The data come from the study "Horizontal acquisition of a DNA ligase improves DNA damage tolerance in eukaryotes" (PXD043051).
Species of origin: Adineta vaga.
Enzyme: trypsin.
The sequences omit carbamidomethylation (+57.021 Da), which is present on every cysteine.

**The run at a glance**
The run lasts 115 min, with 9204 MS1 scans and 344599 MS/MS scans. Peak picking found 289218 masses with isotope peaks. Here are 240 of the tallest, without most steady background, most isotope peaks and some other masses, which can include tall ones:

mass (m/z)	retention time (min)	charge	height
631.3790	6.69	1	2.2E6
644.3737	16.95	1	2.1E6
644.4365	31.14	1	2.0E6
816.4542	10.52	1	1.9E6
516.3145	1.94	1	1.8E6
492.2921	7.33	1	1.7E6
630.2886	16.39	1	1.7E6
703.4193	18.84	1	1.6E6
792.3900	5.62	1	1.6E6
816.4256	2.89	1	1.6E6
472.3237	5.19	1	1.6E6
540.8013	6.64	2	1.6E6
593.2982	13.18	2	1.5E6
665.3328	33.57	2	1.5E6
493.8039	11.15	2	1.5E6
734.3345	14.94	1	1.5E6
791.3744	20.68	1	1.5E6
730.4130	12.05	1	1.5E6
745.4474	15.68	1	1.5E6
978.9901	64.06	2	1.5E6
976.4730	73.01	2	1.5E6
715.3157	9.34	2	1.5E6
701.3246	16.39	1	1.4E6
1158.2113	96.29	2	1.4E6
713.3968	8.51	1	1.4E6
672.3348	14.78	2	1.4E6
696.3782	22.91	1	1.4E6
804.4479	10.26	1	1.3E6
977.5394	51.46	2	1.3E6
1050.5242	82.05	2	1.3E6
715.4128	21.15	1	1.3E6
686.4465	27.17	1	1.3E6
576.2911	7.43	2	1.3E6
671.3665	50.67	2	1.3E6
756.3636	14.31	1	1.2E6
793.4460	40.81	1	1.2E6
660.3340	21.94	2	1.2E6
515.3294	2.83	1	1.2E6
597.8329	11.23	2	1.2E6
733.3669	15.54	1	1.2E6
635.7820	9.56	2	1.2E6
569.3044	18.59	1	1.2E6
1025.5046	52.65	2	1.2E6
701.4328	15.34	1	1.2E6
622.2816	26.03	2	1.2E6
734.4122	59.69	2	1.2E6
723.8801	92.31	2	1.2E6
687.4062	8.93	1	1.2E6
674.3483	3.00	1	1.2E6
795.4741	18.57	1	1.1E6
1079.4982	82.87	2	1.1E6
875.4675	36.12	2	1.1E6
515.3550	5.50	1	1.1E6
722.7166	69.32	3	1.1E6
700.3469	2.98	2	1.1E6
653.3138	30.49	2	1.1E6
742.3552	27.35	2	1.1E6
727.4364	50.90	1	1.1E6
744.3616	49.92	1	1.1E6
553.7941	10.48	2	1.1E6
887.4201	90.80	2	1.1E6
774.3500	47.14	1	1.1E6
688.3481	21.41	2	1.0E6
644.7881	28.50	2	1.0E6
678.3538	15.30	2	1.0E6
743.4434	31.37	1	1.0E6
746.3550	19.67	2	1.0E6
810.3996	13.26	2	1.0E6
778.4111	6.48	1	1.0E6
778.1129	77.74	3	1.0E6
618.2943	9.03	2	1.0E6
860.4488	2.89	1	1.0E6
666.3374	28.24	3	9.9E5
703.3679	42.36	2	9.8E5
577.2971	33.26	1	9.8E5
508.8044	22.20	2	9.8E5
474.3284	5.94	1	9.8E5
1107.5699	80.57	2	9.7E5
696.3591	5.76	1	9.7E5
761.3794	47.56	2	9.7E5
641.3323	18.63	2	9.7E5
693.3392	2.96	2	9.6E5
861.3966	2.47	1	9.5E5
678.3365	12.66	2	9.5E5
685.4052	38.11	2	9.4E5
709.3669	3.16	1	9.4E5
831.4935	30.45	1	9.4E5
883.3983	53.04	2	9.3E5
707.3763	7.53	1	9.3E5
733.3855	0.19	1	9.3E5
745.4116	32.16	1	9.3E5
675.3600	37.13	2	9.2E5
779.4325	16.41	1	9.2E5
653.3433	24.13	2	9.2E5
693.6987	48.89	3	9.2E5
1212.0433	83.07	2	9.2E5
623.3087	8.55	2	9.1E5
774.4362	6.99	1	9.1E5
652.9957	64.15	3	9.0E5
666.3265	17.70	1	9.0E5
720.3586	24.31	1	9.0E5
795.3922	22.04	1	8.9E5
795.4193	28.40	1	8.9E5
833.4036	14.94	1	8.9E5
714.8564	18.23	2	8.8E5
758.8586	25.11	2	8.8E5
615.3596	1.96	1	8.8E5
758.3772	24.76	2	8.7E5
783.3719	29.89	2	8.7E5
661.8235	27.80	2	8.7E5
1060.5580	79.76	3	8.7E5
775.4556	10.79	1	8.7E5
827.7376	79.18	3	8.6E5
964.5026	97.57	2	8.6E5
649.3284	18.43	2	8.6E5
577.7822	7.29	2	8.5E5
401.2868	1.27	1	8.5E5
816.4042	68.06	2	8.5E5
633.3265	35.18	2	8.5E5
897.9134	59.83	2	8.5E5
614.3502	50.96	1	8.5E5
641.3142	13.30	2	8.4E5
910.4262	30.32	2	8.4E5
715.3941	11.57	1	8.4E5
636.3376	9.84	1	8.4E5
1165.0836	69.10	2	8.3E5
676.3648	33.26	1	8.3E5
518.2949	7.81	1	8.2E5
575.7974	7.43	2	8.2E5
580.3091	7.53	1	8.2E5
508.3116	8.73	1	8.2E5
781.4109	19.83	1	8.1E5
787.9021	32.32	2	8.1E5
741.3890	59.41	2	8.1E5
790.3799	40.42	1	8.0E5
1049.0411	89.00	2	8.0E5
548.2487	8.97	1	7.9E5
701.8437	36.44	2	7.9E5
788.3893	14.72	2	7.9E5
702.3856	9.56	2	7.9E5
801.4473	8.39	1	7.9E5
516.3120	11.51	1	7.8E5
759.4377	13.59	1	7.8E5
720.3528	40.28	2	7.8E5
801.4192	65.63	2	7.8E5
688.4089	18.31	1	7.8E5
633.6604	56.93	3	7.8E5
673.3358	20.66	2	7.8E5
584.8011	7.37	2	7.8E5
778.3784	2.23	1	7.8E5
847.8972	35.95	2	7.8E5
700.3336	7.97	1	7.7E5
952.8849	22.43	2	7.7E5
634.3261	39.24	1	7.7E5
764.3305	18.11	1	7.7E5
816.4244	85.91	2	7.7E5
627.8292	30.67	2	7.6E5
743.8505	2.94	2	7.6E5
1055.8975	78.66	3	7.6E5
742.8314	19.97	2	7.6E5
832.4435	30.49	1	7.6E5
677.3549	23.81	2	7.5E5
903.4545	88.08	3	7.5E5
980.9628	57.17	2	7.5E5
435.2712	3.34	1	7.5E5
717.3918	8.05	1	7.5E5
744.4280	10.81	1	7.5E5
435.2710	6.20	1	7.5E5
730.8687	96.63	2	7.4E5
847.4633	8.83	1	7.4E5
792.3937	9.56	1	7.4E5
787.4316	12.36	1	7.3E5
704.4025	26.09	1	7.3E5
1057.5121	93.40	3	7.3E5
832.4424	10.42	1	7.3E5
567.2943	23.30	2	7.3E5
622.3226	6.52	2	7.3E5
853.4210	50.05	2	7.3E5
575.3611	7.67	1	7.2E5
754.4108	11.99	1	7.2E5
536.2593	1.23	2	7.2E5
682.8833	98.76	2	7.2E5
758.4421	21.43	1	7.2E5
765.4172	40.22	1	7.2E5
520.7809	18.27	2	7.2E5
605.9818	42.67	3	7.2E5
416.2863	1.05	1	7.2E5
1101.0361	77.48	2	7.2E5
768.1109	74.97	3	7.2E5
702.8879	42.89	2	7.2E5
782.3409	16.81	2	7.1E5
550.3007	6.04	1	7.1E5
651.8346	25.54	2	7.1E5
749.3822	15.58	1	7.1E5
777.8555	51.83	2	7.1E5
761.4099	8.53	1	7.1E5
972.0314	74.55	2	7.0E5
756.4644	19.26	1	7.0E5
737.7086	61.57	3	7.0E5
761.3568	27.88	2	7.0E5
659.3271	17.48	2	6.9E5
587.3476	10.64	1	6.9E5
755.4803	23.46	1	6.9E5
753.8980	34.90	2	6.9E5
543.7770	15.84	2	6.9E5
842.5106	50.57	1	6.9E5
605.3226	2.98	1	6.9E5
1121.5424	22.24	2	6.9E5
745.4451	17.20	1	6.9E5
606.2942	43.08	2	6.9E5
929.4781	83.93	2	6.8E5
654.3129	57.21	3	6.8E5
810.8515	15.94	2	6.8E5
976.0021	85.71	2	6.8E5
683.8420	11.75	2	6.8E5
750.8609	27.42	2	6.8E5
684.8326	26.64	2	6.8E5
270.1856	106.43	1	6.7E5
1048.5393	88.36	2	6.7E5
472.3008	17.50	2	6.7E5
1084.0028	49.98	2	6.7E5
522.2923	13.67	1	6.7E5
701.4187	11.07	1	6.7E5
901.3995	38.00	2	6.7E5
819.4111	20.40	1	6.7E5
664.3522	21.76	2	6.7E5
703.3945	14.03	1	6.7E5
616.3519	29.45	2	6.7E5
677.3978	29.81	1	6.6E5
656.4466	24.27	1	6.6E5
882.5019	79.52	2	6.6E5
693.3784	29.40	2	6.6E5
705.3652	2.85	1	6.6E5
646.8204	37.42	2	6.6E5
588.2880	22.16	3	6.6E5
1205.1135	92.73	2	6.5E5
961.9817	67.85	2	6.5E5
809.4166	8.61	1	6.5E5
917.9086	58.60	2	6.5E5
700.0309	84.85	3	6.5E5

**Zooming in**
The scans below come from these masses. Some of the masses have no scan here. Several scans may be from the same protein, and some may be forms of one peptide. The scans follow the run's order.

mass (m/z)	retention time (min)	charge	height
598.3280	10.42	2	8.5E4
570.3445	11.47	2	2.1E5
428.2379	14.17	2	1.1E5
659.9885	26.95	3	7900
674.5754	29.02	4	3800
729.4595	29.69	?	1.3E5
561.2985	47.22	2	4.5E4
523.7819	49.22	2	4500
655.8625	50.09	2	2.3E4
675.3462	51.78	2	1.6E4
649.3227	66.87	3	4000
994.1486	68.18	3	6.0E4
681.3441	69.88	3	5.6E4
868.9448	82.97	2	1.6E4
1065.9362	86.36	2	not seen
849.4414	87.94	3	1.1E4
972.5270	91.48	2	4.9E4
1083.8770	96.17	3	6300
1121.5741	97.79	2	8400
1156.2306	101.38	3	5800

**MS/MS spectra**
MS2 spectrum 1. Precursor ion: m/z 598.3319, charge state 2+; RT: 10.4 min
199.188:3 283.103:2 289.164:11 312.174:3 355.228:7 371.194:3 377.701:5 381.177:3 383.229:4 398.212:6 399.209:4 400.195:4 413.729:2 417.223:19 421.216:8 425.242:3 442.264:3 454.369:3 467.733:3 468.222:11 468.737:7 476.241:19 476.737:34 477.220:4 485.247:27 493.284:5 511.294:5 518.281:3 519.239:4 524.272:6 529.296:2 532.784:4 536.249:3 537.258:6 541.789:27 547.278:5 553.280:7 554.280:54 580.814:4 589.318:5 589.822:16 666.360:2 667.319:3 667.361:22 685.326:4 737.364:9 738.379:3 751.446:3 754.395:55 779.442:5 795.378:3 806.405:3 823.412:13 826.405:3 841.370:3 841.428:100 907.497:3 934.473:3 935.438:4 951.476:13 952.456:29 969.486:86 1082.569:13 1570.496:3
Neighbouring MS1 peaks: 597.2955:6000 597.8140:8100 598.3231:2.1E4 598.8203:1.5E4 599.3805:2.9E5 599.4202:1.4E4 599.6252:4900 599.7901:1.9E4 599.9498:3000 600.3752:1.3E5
Top hit: LLQSSLHQNR [high]
Protein: a variant or close relative of Large ribosomal subunit protein uL29 (XAT740_LOCUS41168, A0A815V6X3, Adineta ricciae)
Ion assignments: 289.164: y2, 355.228: b3, 377.701: y6 2+, 399.209: y3-H2O, 400.195: y3-NH3, 417.223: y3, 421.216: y7 2+, 425.242: b4-NH3, 442.264: b4, 476.241: y8-H2O 2+, 476.737: y8-NH3 2+, 485.247: y8 2+, 511.294: b5-H2O, 529.296: b5, 532.784: y9-H2O 2+, 537.258: y4-NH3, 541.789: y9 2+, 554.280: y4, 589.318: precursor-H2O 2+, 589.822: precursor-NH3 2+, 667.361: y5, 737.364: y6-NH3, 751.446: a7, 754.395: y6, 779.442: b7, 823.412: y7-H2O, 841.428: y7, 907.497: b8, 951.476: y8-H2O, 952.456: y8-NH3, 969.486: y8, 1082.569: y9

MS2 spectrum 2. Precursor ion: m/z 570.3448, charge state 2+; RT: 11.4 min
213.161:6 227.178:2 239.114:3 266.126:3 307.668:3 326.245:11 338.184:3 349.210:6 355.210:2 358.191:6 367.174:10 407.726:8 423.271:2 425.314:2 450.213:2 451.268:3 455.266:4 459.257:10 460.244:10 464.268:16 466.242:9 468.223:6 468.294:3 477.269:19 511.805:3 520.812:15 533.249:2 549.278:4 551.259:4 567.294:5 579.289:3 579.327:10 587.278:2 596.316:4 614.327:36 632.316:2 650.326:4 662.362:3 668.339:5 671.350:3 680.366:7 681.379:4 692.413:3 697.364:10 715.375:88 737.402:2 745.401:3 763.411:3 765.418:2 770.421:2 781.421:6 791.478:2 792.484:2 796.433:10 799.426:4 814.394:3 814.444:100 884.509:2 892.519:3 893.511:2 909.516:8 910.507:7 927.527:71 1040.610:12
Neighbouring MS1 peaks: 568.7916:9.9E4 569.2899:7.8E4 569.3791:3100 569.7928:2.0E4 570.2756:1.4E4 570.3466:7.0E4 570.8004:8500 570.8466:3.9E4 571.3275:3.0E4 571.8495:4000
Top hit: VLIVTHQTTK [high]
Protein: Large ribosomal subunit protein uL29 (XAT740_LOCUS41168, A0A815V6X3, Adineta ricciae)
Ion assignments: 213.161: b2, 227.178: internal LI, 239.114: internal TH, 266.126: internal HQ, 307.668: y5 2+, 326.245: b3, 338.184: internal VTH, 349.210: y3, 358.191: y6 2+, 367.174: internal THQ, 407.726: y7 2+, 425.314: b4, 451.268: internal IVTH, 455.266: y8-H2O 2+, 459.257: y4-H2O, 460.244: y4-NH3, 464.268: y8 2+, 466.242: internal VTHQ, 468.223: internal THQT, 477.269: y4, 511.805: y9-H2O 2+, 520.812: y9 2+, 596.316: y5-H2O, 614.327: y5, 697.364: y6-H2O, 715.375: y6, 791.478: b7, 796.433: y7-H2O, 814.444: y7, 892.519: b8, 909.516: y8-H2O, 910.507: y8-NH3, 927.527: y8, 1040.610: y9

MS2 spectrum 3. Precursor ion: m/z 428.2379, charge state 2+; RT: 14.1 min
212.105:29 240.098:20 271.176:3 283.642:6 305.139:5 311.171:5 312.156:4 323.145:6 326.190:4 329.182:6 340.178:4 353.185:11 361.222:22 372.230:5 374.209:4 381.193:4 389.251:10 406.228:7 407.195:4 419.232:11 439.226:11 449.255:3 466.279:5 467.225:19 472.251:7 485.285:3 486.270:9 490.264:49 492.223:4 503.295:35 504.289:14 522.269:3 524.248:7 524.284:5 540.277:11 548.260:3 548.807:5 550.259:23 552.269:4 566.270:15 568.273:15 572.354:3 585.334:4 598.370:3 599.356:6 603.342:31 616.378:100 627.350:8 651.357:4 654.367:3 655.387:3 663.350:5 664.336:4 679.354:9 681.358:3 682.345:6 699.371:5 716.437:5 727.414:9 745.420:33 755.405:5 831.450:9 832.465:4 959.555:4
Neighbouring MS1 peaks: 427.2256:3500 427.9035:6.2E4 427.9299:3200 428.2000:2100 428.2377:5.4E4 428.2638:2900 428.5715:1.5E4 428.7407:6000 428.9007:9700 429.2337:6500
Top hit: QE[Dehydrated]LNTLR [medium]
Protein: Large ribosomal subunit protein uL29 (XAT740_LOCUS41168, A0A815V6X3, Adineta ricciae), if the peptide is right
Ion assignments: 212.105: a2, 240.098: b2, 271.176: y2-NH3, 311.171: internal LNT-H2O, 329.182: internal LNT, 353.185: b3, 389.251: y3, 419.232: precursor-H2O 2+, 467.225: b4, 485.285: y4-H2O, 486.270: y4-NH3, 503.295: y4, 540.277: a5, 550.259: b5-H2O, 568.273: b5, 598.370: y5-H2O, 599.356: y5-NH3, 616.378: y5, 663.350: b6-H2O, 664.336: b6-NH3, 681.358: b6, 727.414: y6

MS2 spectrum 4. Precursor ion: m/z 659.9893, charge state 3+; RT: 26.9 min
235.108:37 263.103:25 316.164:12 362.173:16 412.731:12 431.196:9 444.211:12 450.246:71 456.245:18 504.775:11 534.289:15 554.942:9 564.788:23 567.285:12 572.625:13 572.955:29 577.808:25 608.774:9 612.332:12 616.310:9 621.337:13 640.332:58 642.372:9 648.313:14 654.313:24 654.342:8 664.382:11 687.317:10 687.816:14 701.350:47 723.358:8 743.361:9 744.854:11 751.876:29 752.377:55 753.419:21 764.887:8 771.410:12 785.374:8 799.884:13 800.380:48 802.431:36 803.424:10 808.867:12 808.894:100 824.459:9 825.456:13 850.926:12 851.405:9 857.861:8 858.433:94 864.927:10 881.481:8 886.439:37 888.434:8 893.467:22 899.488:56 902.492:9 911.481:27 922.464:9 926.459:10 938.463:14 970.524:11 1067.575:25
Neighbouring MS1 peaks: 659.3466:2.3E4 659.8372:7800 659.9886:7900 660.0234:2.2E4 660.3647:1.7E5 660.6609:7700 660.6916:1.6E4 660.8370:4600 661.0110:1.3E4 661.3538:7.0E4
Top hit: DFVNTCLNKDENQRPK [high]
Protein: mitogen-activated protein kinase kinase (XAT740_LOCUS4796, A0A813V5G7, Adineta ricciae)
Ion assignments: 235.108: a2, 263.103: b2, 362.173: b3, 564.788: y9 2+, 572.625: y14 3+, 612.332: y10-H2O 2+, 621.337: y10 2+, 642.372: y5, 654.313: precursor-NH3 3+, 701.350: y11 2+, 743.361: y12-NH3 2+, 751.876: y12 2+, 771.410: y6, 799.884: y13-H2O 2+, 800.380: y13-NH3 2+, 808.894: y13 2+, 858.433: y14 2+, 886.439: y7

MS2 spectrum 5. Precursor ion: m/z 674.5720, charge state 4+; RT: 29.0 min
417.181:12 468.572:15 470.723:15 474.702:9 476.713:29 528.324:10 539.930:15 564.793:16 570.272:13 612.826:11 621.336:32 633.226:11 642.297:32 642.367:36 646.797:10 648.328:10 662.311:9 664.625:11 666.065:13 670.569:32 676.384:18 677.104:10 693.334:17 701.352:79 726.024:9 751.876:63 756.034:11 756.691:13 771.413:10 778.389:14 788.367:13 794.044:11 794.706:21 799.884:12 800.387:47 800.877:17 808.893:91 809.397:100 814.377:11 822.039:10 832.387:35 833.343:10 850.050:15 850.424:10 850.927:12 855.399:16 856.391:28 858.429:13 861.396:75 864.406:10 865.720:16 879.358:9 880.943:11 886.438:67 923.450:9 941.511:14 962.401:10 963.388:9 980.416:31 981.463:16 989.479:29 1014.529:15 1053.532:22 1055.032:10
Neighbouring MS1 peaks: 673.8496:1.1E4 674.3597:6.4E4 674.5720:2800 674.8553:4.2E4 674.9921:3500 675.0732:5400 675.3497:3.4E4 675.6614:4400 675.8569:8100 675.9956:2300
Against scan 4, the neutral mass is about 717.31 Da heavier. The peaks in common include scan 4's y6, y7, y9 2+, y10 2+, y11 2+, y12 2+, y13 2+ and y14 2+. Moved by the same mass: that scan's b2 to 980.416 (b8 here).
Top hit: LSDNCKDFVNTCLNKDENQRPK [high]
Protein: mitogen-activated protein kinase kinase (XAT740_LOCUS4796, A0A813V5G7, Adineta ricciae)
Ion assignments: 417.181: b7 2+, 528.324: y4, 564.793: y9 2+, 612.826: y10-NH3 2+, 621.336: y10 2+, 642.297: b16 3+, 642.367: y5, 701.352: y11 2+, 751.876: y12 2+, 756.034: y18 3+, 771.413: y6, 794.044: y19 3+, 799.884: y13-H2O 2+, 800.387: y13-NH3 2+, 808.893: y13 2+, 809.397: y13 2+ isotope, 832.387: y20 3+, 833.343: b7, 858.429: y14 2+, 861.396: y21 3+, 886.438: y7, 923.450: y15-NH3 2+, 962.401: b8-H2O, 963.388: b8-NH3, 980.416: b8, 989.479: y16 2+, 1014.529: y8, 1053.532: y17 2+

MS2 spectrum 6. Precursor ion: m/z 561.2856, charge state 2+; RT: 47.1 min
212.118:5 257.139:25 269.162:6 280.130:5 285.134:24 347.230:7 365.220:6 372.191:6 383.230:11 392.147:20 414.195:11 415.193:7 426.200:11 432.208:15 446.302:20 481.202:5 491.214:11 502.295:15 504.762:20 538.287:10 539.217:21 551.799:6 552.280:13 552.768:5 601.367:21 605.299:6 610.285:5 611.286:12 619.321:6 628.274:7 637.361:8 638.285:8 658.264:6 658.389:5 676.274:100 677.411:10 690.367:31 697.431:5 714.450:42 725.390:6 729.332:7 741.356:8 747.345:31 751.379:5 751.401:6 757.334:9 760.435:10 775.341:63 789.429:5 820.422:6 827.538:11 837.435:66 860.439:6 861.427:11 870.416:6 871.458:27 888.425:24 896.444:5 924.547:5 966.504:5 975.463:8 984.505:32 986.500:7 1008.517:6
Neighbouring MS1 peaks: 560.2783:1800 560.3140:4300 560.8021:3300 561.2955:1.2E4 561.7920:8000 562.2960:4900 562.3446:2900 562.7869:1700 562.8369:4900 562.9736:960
Top hit: HFFEDVLSK [fairly high]
Protein: Large ribosomal subunit protein uL29 (XAT740_LOCUS41168, A0A815V6X3, Adineta ricciae)
Ion assignments: 257.139: a2, 285.134: b2, 347.230: y3, 392.147: internal FED, 414.195: b3-H2O, 432.208: b3, 446.302: y4, 491.214: internal FEDV, 539.217: internal FFED, 552.280: precursor-H2O 2+, 552.768: precursor-NH3 2+, 658.264: b5-H2O, 676.274: b5, 690.367: y6, 747.345: a6, 757.334: b6-H2O, 775.341: b6, 837.435: y7, 870.416: b7-H2O, 888.425: b7, 966.504: y8-H2O, 975.463: b8, 984.505: y8

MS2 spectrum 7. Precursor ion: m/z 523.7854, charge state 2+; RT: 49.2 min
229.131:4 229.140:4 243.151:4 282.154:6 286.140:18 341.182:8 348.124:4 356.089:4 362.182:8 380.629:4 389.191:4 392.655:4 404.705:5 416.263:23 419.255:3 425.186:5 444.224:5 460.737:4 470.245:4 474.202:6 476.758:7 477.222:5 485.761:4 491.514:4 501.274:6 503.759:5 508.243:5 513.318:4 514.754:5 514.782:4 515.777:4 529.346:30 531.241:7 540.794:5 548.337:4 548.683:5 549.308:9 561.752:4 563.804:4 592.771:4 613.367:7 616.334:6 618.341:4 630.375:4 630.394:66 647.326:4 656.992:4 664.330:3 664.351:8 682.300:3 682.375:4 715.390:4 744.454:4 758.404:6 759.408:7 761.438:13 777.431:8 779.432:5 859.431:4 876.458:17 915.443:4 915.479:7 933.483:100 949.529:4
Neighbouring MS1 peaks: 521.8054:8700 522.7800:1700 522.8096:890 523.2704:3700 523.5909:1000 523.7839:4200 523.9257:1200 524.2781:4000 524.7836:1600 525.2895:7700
Top hit: IGDMTLGLAR [high]
Protein: a variant or close relative of Large ribosomal subunit protein uL29 (XAT740_LOCUS41168, A0A815V6X3, Adineta ricciae)
Ion assignments: 229.131: y2-NH3, 286.140: b3, 348.124: internal DMT, 416.263: y4, 514.782: precursor-H2O 2+, 529.346: y5, 613.367: y6-NH3, 630.394: y6, 761.438: y7, 859.431: y8-NH3, 876.458: y8, 915.479: y9-H2O, 933.483: y9

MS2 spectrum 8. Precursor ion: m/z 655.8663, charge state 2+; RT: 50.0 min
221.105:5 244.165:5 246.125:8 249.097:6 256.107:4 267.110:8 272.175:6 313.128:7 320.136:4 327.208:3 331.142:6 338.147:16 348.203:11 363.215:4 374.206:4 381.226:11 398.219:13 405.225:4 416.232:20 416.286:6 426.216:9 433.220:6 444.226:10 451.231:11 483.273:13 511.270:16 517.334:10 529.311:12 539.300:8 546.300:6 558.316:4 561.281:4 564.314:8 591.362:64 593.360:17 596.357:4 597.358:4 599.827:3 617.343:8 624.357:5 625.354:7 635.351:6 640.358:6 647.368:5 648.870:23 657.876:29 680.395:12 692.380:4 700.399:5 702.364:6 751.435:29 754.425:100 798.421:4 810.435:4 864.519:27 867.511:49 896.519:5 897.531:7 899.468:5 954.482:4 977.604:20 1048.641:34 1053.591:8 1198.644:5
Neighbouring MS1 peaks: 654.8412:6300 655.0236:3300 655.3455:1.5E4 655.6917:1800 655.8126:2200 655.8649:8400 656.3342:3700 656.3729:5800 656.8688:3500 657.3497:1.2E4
Top hit: LGSWIYPLHPK [high]
Protein: Large ribosomal subunit protein uL29 (XAT740_LOCUS41168, A0A815V6X3, Adineta ricciae)
Ion assignments: 244.165: y2, 313.128: internal GSW-H2O, 331.142: internal GSW, 348.203: internal PLH, 363.215: y3-H2O, 374.206: internal IYP, 381.226: y3, 416.232: a4, 426.216: b4-H2O, 444.226: b4, 511.270: internal YPLH, 539.300: b5-H2O, 591.362: y5, 702.364: b6-H2O, 754.425: y6, 867.511: y7, 1053.591: y8

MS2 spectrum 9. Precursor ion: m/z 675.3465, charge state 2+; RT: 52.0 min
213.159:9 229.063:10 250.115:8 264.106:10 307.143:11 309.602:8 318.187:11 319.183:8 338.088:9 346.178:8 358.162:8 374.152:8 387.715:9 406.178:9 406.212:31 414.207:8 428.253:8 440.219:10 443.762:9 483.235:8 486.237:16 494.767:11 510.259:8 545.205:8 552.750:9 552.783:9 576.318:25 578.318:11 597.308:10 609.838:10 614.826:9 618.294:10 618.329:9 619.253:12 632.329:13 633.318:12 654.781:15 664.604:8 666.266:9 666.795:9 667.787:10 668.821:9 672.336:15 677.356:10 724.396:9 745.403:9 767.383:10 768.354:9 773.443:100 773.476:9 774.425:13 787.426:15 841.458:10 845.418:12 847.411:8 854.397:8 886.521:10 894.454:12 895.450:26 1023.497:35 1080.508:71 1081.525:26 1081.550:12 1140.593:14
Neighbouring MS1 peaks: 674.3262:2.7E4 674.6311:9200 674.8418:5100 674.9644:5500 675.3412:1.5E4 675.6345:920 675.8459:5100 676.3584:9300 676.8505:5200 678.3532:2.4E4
Top hit: GVIGEGNFGIVCK [high]
Protein: mitogen-activated protein kinase kinase (XAT740_LOCUS4796, A0A813V5G7, Adineta ricciae)
Ion assignments: 307.143: y2, 406.212: y3, 576.318: y5, 597.308: y11 2+, 894.454: y8, 1023.497: y9, 1080.508: y10

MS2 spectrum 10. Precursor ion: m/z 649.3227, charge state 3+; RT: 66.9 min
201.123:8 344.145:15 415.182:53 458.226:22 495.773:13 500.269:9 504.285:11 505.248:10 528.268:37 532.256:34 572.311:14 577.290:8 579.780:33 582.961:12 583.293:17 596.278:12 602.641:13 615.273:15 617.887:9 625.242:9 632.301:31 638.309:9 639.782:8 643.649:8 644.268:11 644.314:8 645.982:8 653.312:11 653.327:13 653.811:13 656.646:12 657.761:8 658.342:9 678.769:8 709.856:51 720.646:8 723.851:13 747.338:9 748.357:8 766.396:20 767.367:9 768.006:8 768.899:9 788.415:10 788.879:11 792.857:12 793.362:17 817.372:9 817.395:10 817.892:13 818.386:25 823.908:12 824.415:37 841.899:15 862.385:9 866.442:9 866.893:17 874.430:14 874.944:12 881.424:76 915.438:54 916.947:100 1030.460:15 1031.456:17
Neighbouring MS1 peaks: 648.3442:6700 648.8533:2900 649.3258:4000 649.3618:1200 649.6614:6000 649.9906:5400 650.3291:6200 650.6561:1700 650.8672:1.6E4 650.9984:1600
Top hit: IADDIIFKDPWQEGGNK [high]
Protein: Uncharacterized protein (BJG266_LOCUS4413, A0A813RM72, Adineta steineri)
Ion assignments: 344.145: internal DDI, 415.182: b4, 458.226: y8 2+, 500.269: a5, 528.268: b5, 579.780: y10 2+, 615.273: y6-NH3, 632.301: y6, 643.649: precursor-NH3 3+, 644.314: y11-H2O 2+, 653.312: y11 2+, 653.811: y11 2+ isotope, 709.856: y12 2+, 766.396: y13 2+, 788.415: b7, 818.386: y7, 823.908: y14 2+, 881.424: y15 2+, 915.438: y8, 916.947: y16 2+, 1030.460: y9, 1031.456: y9 isotope

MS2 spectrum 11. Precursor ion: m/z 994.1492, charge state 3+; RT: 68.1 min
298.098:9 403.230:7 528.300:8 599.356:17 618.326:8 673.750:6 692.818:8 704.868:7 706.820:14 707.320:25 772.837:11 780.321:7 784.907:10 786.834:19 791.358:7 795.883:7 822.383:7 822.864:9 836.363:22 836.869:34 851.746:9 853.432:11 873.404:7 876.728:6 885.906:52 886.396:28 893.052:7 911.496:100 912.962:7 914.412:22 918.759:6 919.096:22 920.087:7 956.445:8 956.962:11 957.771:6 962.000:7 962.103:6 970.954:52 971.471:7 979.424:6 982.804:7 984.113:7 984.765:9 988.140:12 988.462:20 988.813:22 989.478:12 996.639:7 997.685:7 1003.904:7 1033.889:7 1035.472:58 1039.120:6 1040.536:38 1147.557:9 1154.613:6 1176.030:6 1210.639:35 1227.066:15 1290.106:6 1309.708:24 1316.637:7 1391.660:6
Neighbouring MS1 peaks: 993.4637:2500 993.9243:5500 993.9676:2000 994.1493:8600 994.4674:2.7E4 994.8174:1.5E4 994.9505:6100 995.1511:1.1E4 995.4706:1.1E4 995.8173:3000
Top hit: unknown

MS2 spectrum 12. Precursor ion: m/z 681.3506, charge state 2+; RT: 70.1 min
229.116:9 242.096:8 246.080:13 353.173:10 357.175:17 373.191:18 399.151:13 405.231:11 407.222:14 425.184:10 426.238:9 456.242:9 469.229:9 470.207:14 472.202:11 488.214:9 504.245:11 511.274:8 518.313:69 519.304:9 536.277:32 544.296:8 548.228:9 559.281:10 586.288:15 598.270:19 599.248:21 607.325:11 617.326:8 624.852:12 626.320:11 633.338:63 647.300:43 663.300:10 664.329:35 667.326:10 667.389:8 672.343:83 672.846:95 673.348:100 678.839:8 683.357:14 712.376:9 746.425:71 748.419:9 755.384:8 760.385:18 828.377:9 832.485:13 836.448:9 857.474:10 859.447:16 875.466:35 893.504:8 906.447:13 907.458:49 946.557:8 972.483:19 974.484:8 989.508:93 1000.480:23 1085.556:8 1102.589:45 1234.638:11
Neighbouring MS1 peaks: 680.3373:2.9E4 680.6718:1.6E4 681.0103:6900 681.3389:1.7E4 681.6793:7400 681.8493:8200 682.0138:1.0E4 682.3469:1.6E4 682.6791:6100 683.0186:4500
Top hit: QMLNELDIVMR [high]
Protein: mitogen-activated protein kinase kinase (XAT740_LOCUS4796, A0A813V5G7, Adineta ricciae)
Ion assignments: 242.096: b2-H2O, 357.175: internal LNE, 373.191: b3, 405.231: y3, 470.207: b4-NH3, 472.202: internal NELD, 488.214: internal MLNE, 518.313: y4, 598.270: b5-H2O, 599.248: b5-NH3, 617.326: y10 2+, 633.338: y5, 672.343: precursor-H2O 2+, 672.846: precursor-H2O 2+ isotope, 673.348: precursor-H2O 2+ 2nd isotope, 746.425: y6, 875.466: y7, 972.483: y8-NH3, 989.508: y8, 1085.556: y9-NH3, 1102.589: y9

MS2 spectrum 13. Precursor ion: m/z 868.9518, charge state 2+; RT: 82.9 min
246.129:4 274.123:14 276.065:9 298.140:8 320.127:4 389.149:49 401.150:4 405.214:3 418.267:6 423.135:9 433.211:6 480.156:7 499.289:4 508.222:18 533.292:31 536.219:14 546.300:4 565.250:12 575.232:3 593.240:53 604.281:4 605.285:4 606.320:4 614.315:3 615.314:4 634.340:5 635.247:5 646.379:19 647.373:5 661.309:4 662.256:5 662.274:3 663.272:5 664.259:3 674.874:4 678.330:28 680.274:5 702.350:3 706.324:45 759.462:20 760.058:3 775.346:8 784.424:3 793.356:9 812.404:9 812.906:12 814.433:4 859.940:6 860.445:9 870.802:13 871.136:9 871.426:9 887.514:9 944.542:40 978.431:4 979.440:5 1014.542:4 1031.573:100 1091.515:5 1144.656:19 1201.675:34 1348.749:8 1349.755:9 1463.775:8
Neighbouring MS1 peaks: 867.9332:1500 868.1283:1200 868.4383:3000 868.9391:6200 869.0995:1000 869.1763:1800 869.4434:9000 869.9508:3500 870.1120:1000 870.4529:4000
Top hit: LCDFGISGQLIDSIAK [high]
Protein: mitogen-activated protein kinase kinase (XAT740_LOCUS4796, A0A813V5G7, Adineta ricciae)
Ion assignments: 246.129: a2, 274.123: b2, 276.065: internal CD, 320.127: internal DFG, 389.149: b3, 405.214: internal FGIS, 418.267: y4, 423.135: internal CDF, 433.211: internal DFGI, 480.156: internal CDFG, 508.222: a4, 533.292: y5, 536.219: b4, 575.232: b5-H2O, 593.240: b5, 646.379: y6, 674.874: y13 2+, 678.330: a6, 706.324: b6, 759.462: y7, 775.346: b7-H2O, 793.356: b7, 812.404: y15 2+, 812.906: y15 2+ isotope, 859.940: precursor-H2O 2+, 860.445: precursor-NH3 2+, 887.514: y8, 944.542: y9, 978.431: b9, 1014.542: y10-NH3, 1031.573: y10, 1091.515: b10, 1144.656: y11, 1201.675: y12, 1348.749: y13, 1349.755: y13 isotope, 1463.775: y14

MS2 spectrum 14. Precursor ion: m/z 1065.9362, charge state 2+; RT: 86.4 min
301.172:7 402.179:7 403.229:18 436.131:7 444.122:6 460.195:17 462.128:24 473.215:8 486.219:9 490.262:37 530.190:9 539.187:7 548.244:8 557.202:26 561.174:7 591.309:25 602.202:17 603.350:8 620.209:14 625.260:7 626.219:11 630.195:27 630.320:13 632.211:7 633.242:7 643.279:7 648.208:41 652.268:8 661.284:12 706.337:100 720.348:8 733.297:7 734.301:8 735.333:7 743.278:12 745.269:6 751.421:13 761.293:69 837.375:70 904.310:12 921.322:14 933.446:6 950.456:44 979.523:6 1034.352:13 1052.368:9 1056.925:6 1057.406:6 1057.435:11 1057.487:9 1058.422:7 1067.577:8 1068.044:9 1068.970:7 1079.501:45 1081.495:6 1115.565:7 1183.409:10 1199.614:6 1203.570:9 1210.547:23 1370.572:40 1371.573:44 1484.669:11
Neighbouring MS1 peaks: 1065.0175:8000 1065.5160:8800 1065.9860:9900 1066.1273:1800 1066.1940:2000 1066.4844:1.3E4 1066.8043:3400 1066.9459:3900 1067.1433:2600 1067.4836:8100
Top hit: EGDCWICMELMDTSLDR [high]
Protein: mitogen-activated protein kinase kinase (XAT740_LOCUS4796, A0A813V5G7, Adineta ricciae)
Ion assignments: 403.229: y3, 444.122: b4-H2O, 462.128: b4, 490.262: y4, 591.309: y5, 620.209: a5, 630.195: b5-H2O, 648.208: b5, 706.337: y6, 733.297: a6, 743.278: b6-H2O, 761.293: b6, 837.375: y7, 921.322: b7, 950.456: y8, 1034.352: b8-H2O, 1052.368: b8, 1056.925: precursor-H2O 2+, 1057.435: precursor-H2O 2+ isotope, 1079.501: y9, 1210.547: y10, 1370.572: y11, 1371.573: y11 isotope

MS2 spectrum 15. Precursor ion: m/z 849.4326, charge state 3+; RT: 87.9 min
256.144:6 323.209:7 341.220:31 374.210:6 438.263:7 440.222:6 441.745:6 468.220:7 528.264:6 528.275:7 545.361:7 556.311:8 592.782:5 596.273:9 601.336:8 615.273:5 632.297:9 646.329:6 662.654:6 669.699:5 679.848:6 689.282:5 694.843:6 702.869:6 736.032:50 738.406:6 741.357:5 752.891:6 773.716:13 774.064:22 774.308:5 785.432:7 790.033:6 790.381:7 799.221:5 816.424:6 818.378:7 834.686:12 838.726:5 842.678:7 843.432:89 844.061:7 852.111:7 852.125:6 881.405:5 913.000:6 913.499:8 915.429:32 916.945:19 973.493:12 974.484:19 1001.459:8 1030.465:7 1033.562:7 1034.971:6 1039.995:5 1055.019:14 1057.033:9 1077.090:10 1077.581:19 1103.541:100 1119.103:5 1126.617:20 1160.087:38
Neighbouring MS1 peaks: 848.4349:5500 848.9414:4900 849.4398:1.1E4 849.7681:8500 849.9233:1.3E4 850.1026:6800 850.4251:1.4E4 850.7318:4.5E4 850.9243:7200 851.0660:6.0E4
Against scan 10, this peptide measures about 600.33 Da heavier. Shared peaks include that scan's y6, y7, y8, y9 and y16 2+.
Top hit: QVLPYIADDIIFKDPWQEGGNK [fairly high]
Protein: Uncharacterized protein (BJG266_LOCUS4413, A0A813RM72, Adineta steineri)
Ion assignments: 323.209: b3-H2O, 341.220: b3, 374.210: internal LPY, 438.263: b4, 601.336: b5, 615.273: y6-NH3, 632.297: y6, 736.032: y19 3+, 816.424: b14 2+, 818.378: y7, 843.432: precursor-H2O 3+, 915.429: y8, 916.945: y16 2+, 973.493: y17 2+, 1030.465: y9, 1055.019: y18 2+, 1103.541: y19 2+, 1160.087: y20 2+

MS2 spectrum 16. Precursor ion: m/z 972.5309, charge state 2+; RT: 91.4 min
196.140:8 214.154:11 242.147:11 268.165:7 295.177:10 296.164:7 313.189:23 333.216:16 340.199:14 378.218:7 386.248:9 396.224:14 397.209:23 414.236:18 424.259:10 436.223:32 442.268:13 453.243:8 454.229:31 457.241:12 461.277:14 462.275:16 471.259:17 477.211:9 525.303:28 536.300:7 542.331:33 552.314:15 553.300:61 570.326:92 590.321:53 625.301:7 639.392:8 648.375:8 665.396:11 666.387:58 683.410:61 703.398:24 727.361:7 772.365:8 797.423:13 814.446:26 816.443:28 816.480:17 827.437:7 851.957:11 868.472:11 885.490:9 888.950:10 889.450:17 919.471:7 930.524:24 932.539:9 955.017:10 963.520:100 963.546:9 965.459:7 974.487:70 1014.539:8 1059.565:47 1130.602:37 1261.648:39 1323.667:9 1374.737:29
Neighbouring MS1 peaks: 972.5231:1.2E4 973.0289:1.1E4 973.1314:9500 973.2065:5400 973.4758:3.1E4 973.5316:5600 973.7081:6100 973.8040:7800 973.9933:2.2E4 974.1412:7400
Top hit: no confident match

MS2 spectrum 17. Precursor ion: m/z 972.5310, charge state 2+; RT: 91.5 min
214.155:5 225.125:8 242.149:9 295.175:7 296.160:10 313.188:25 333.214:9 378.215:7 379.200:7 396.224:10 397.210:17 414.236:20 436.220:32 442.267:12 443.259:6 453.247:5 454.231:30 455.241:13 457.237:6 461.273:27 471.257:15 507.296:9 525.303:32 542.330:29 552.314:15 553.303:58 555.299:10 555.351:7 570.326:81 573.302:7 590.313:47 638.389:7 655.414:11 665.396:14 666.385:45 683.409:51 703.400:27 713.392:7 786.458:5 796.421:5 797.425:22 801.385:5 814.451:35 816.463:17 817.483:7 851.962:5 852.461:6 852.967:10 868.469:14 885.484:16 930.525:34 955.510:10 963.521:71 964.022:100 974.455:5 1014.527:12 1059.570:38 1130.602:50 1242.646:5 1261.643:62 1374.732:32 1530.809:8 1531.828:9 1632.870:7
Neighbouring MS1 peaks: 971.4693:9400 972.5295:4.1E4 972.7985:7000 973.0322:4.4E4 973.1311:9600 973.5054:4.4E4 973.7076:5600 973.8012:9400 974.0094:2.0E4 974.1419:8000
Top hit: unknown

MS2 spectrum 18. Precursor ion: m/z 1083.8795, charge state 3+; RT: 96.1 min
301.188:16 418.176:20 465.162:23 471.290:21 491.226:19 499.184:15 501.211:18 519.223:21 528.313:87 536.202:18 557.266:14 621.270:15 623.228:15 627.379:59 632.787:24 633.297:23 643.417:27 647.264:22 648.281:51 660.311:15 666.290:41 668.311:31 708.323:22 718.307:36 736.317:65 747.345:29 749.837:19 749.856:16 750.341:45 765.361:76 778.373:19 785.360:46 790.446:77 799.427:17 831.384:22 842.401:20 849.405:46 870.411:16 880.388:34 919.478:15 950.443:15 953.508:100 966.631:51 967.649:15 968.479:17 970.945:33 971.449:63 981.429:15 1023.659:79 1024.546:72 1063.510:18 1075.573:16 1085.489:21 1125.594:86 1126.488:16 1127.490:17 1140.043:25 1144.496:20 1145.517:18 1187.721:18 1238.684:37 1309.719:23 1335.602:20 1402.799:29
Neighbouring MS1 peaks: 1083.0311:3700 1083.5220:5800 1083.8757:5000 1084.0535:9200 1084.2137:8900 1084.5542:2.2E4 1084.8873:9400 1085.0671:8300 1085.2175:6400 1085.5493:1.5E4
Top hit: YGEDASILTENAAYALGNSALTAYYVGGIGPK [fairly high]
Protein: a variant or close relative of Large ribosomal subunit protein uL29 (XAT740_LOCUS41168, A0A815V6X3, Adineta ricciae)
Ion assignments: 301.188: y3, 465.162: b4, 471.290: y5, 528.313: y6, 536.202: b5, 623.228: b6, 627.379: y7, 708.323: a7, 718.307: b7-H2O, 736.317: b7, 790.446: y8, 831.384: b8-H2O, 849.405: b8, 950.443: b9, 953.508: y9, 1024.546: y10, 1125.594: y11, 1238.684: y12, 1309.719: y13, 1335.602: b13

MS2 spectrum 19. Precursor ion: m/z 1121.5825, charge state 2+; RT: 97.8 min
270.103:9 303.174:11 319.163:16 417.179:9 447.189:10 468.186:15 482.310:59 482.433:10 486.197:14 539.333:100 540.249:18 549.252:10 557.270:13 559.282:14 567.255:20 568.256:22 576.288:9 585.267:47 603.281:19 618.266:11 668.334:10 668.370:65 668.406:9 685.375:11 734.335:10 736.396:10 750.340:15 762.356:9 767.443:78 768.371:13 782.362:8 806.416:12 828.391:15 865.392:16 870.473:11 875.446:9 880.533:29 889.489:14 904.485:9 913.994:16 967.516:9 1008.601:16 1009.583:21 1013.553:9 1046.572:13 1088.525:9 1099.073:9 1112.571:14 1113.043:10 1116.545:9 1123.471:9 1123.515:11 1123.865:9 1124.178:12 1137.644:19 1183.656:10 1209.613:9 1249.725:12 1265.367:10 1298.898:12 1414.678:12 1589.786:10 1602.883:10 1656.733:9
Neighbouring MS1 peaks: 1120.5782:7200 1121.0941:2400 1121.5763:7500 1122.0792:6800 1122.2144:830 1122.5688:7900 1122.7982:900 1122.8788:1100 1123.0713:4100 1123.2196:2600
Top hit: EWTSVFDQLQQIVEGPPLR [high]
Protein: mitogen-activated protein kinase kinase (XAT740_LOCUS4796, A0A813V5G7, Adineta ricciae)
Ion assignments: 417.179: b3, 482.310: y4, 486.197: b4-H2O, 539.333: y5, 585.267: b5-H2O, 603.281: b5, 668.370: y6, 750.340: b6, 767.443: y7, 880.533: y8, 904.485: y16-H2O 2+, 1008.601: y9, 1088.525: b9-H2O, 1112.571: precursor-H2O 2+, 1249.725: y11

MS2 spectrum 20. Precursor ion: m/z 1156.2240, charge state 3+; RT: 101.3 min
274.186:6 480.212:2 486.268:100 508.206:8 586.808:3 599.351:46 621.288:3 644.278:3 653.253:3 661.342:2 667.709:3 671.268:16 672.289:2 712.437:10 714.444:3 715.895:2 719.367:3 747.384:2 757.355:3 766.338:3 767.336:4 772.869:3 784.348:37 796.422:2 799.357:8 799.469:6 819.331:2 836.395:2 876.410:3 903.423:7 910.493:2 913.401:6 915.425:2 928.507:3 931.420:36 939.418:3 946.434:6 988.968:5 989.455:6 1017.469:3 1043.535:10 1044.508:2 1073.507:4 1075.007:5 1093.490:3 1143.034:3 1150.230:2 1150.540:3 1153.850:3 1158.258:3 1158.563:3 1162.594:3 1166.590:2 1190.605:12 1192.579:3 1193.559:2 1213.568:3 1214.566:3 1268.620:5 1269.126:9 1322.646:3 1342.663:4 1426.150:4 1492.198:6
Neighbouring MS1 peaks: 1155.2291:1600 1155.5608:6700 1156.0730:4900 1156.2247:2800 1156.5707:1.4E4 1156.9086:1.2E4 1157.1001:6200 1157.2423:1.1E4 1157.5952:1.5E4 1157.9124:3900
Top hit: TGYDAYIFPNNTSIGEFVGLMFDESVVPDIR [low]
Protein: Large ribosomal subunit protein uL29 (XAT740_LOCUS41168, A0A815V6X3, Adineta ricciae), if the peptide is right
Ion assignments: 480.212: a5, 508.206: b5, 599.351: y5, 653.253: b6-H2O, 671.268: b6, 766.338: b7-H2O, 784.348: b7, 903.423: a8, 913.401: b8-H2O, 931.420: b8, 1150.230: precursor-H2O 3+, 1150.540: precursor-NH3 3+, 1268.620: y23 2+, 1269.126: y23 2+ isotope

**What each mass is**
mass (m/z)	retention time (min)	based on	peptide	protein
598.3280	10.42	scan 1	LLQSSLHQNR	a variant or close relative of Large ribosomal subunit protein uL29 (A0A815V6X3)
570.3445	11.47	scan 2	VLIVTHQTTK	Large ribosomal subunit protein uL29 (A0A815V6X3)
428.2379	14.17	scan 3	QE[Dehydrated]LNTLR (uncertain)	Large ribosomal subunit protein uL29 (A0A815V6X3), if the peptide is right
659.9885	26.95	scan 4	DFVNTCLNKDENQRPK	mitogen-activated protein kinase kinase (A0A813V5G7)
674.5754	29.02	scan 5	LSDNCKDFVNTCLNKDENQRPK	mitogen-activated protein kinase kinase (A0A813V5G7)
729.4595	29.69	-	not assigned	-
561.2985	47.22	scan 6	HFFEDVLSK	Large ribosomal subunit protein uL29 (A0A815V6X3)
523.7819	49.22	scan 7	IGDMTLGLAR	a variant or close relative of Large ribosomal subunit protein uL29 (A0A815V6X3)
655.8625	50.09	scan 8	LGSWIYPLHPK	Large ribosomal subunit protein uL29 (A0A815V6X3)
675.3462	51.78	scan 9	GVIGEGNFGIVCK	mitogen-activated protein kinase kinase (A0A813V5G7)
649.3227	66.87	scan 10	IADDIIFKDPWQEGGNK	Uncharacterized protein (A0A813RM72)
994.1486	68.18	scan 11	not assigned	-
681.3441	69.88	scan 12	QMLNELDIVMR	mitogen-activated protein kinase kinase (A0A813V5G7)
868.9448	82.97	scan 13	LCDFGISGQLIDSIAK	mitogen-activated protein kinase kinase (A0A813V5G7)
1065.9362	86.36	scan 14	EGDCWICMELMDTSLDR	mitogen-activated protein kinase kinase (A0A813V5G7)
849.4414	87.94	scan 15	QVLPYIADDIIFKDPWQEGGNK	Uncharacterized protein (A0A813RM72)
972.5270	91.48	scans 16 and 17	not assigned	-
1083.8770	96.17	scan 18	YGEDASILTENAAYALGNSALTAYYVGGIGPK	a variant or close relative of Large ribosomal subunit protein uL29 (A0A815V6X3)
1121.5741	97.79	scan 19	EWTSVFDQLQQIVEGPPLR	mitogen-activated protein kinase kinase (A0A813V5G7)
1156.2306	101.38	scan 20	TGYDAYIFPNNTSIGEFVGLMFDESVVPDIR (uncertain)	Large ribosomal subunit protein uL29 (A0A815V6X3), if the peptide is right

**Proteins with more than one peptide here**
- Scans 1, 2, 6, 7, 8 and 18: 6 peptides of Large ribosomal subunit protein uL29 (XAT740_LOCUS41168, A0A815V6X3, Adineta ricciae) or of its close relatives. Scans 3 and 20 may belong here too.
- Scans 4, 5, 9, 12, 13, 14 and 19: 7 peptides of mitogen-activated protein kinase kinase (XAT740_LOCUS4796, A0A813V5G7, Adineta ricciae). These scans cover residues 83-95, 121-131, 148-164, 221-236, 286-304 and 310-331 of its 388 residues.
- Scans 10 and 15: 2 peptides of Uncharacterized protein (BJG266_LOCUS4413, A0A813RM72, Adineta steineri). These scans cover residues 46-67 of its 552 residues.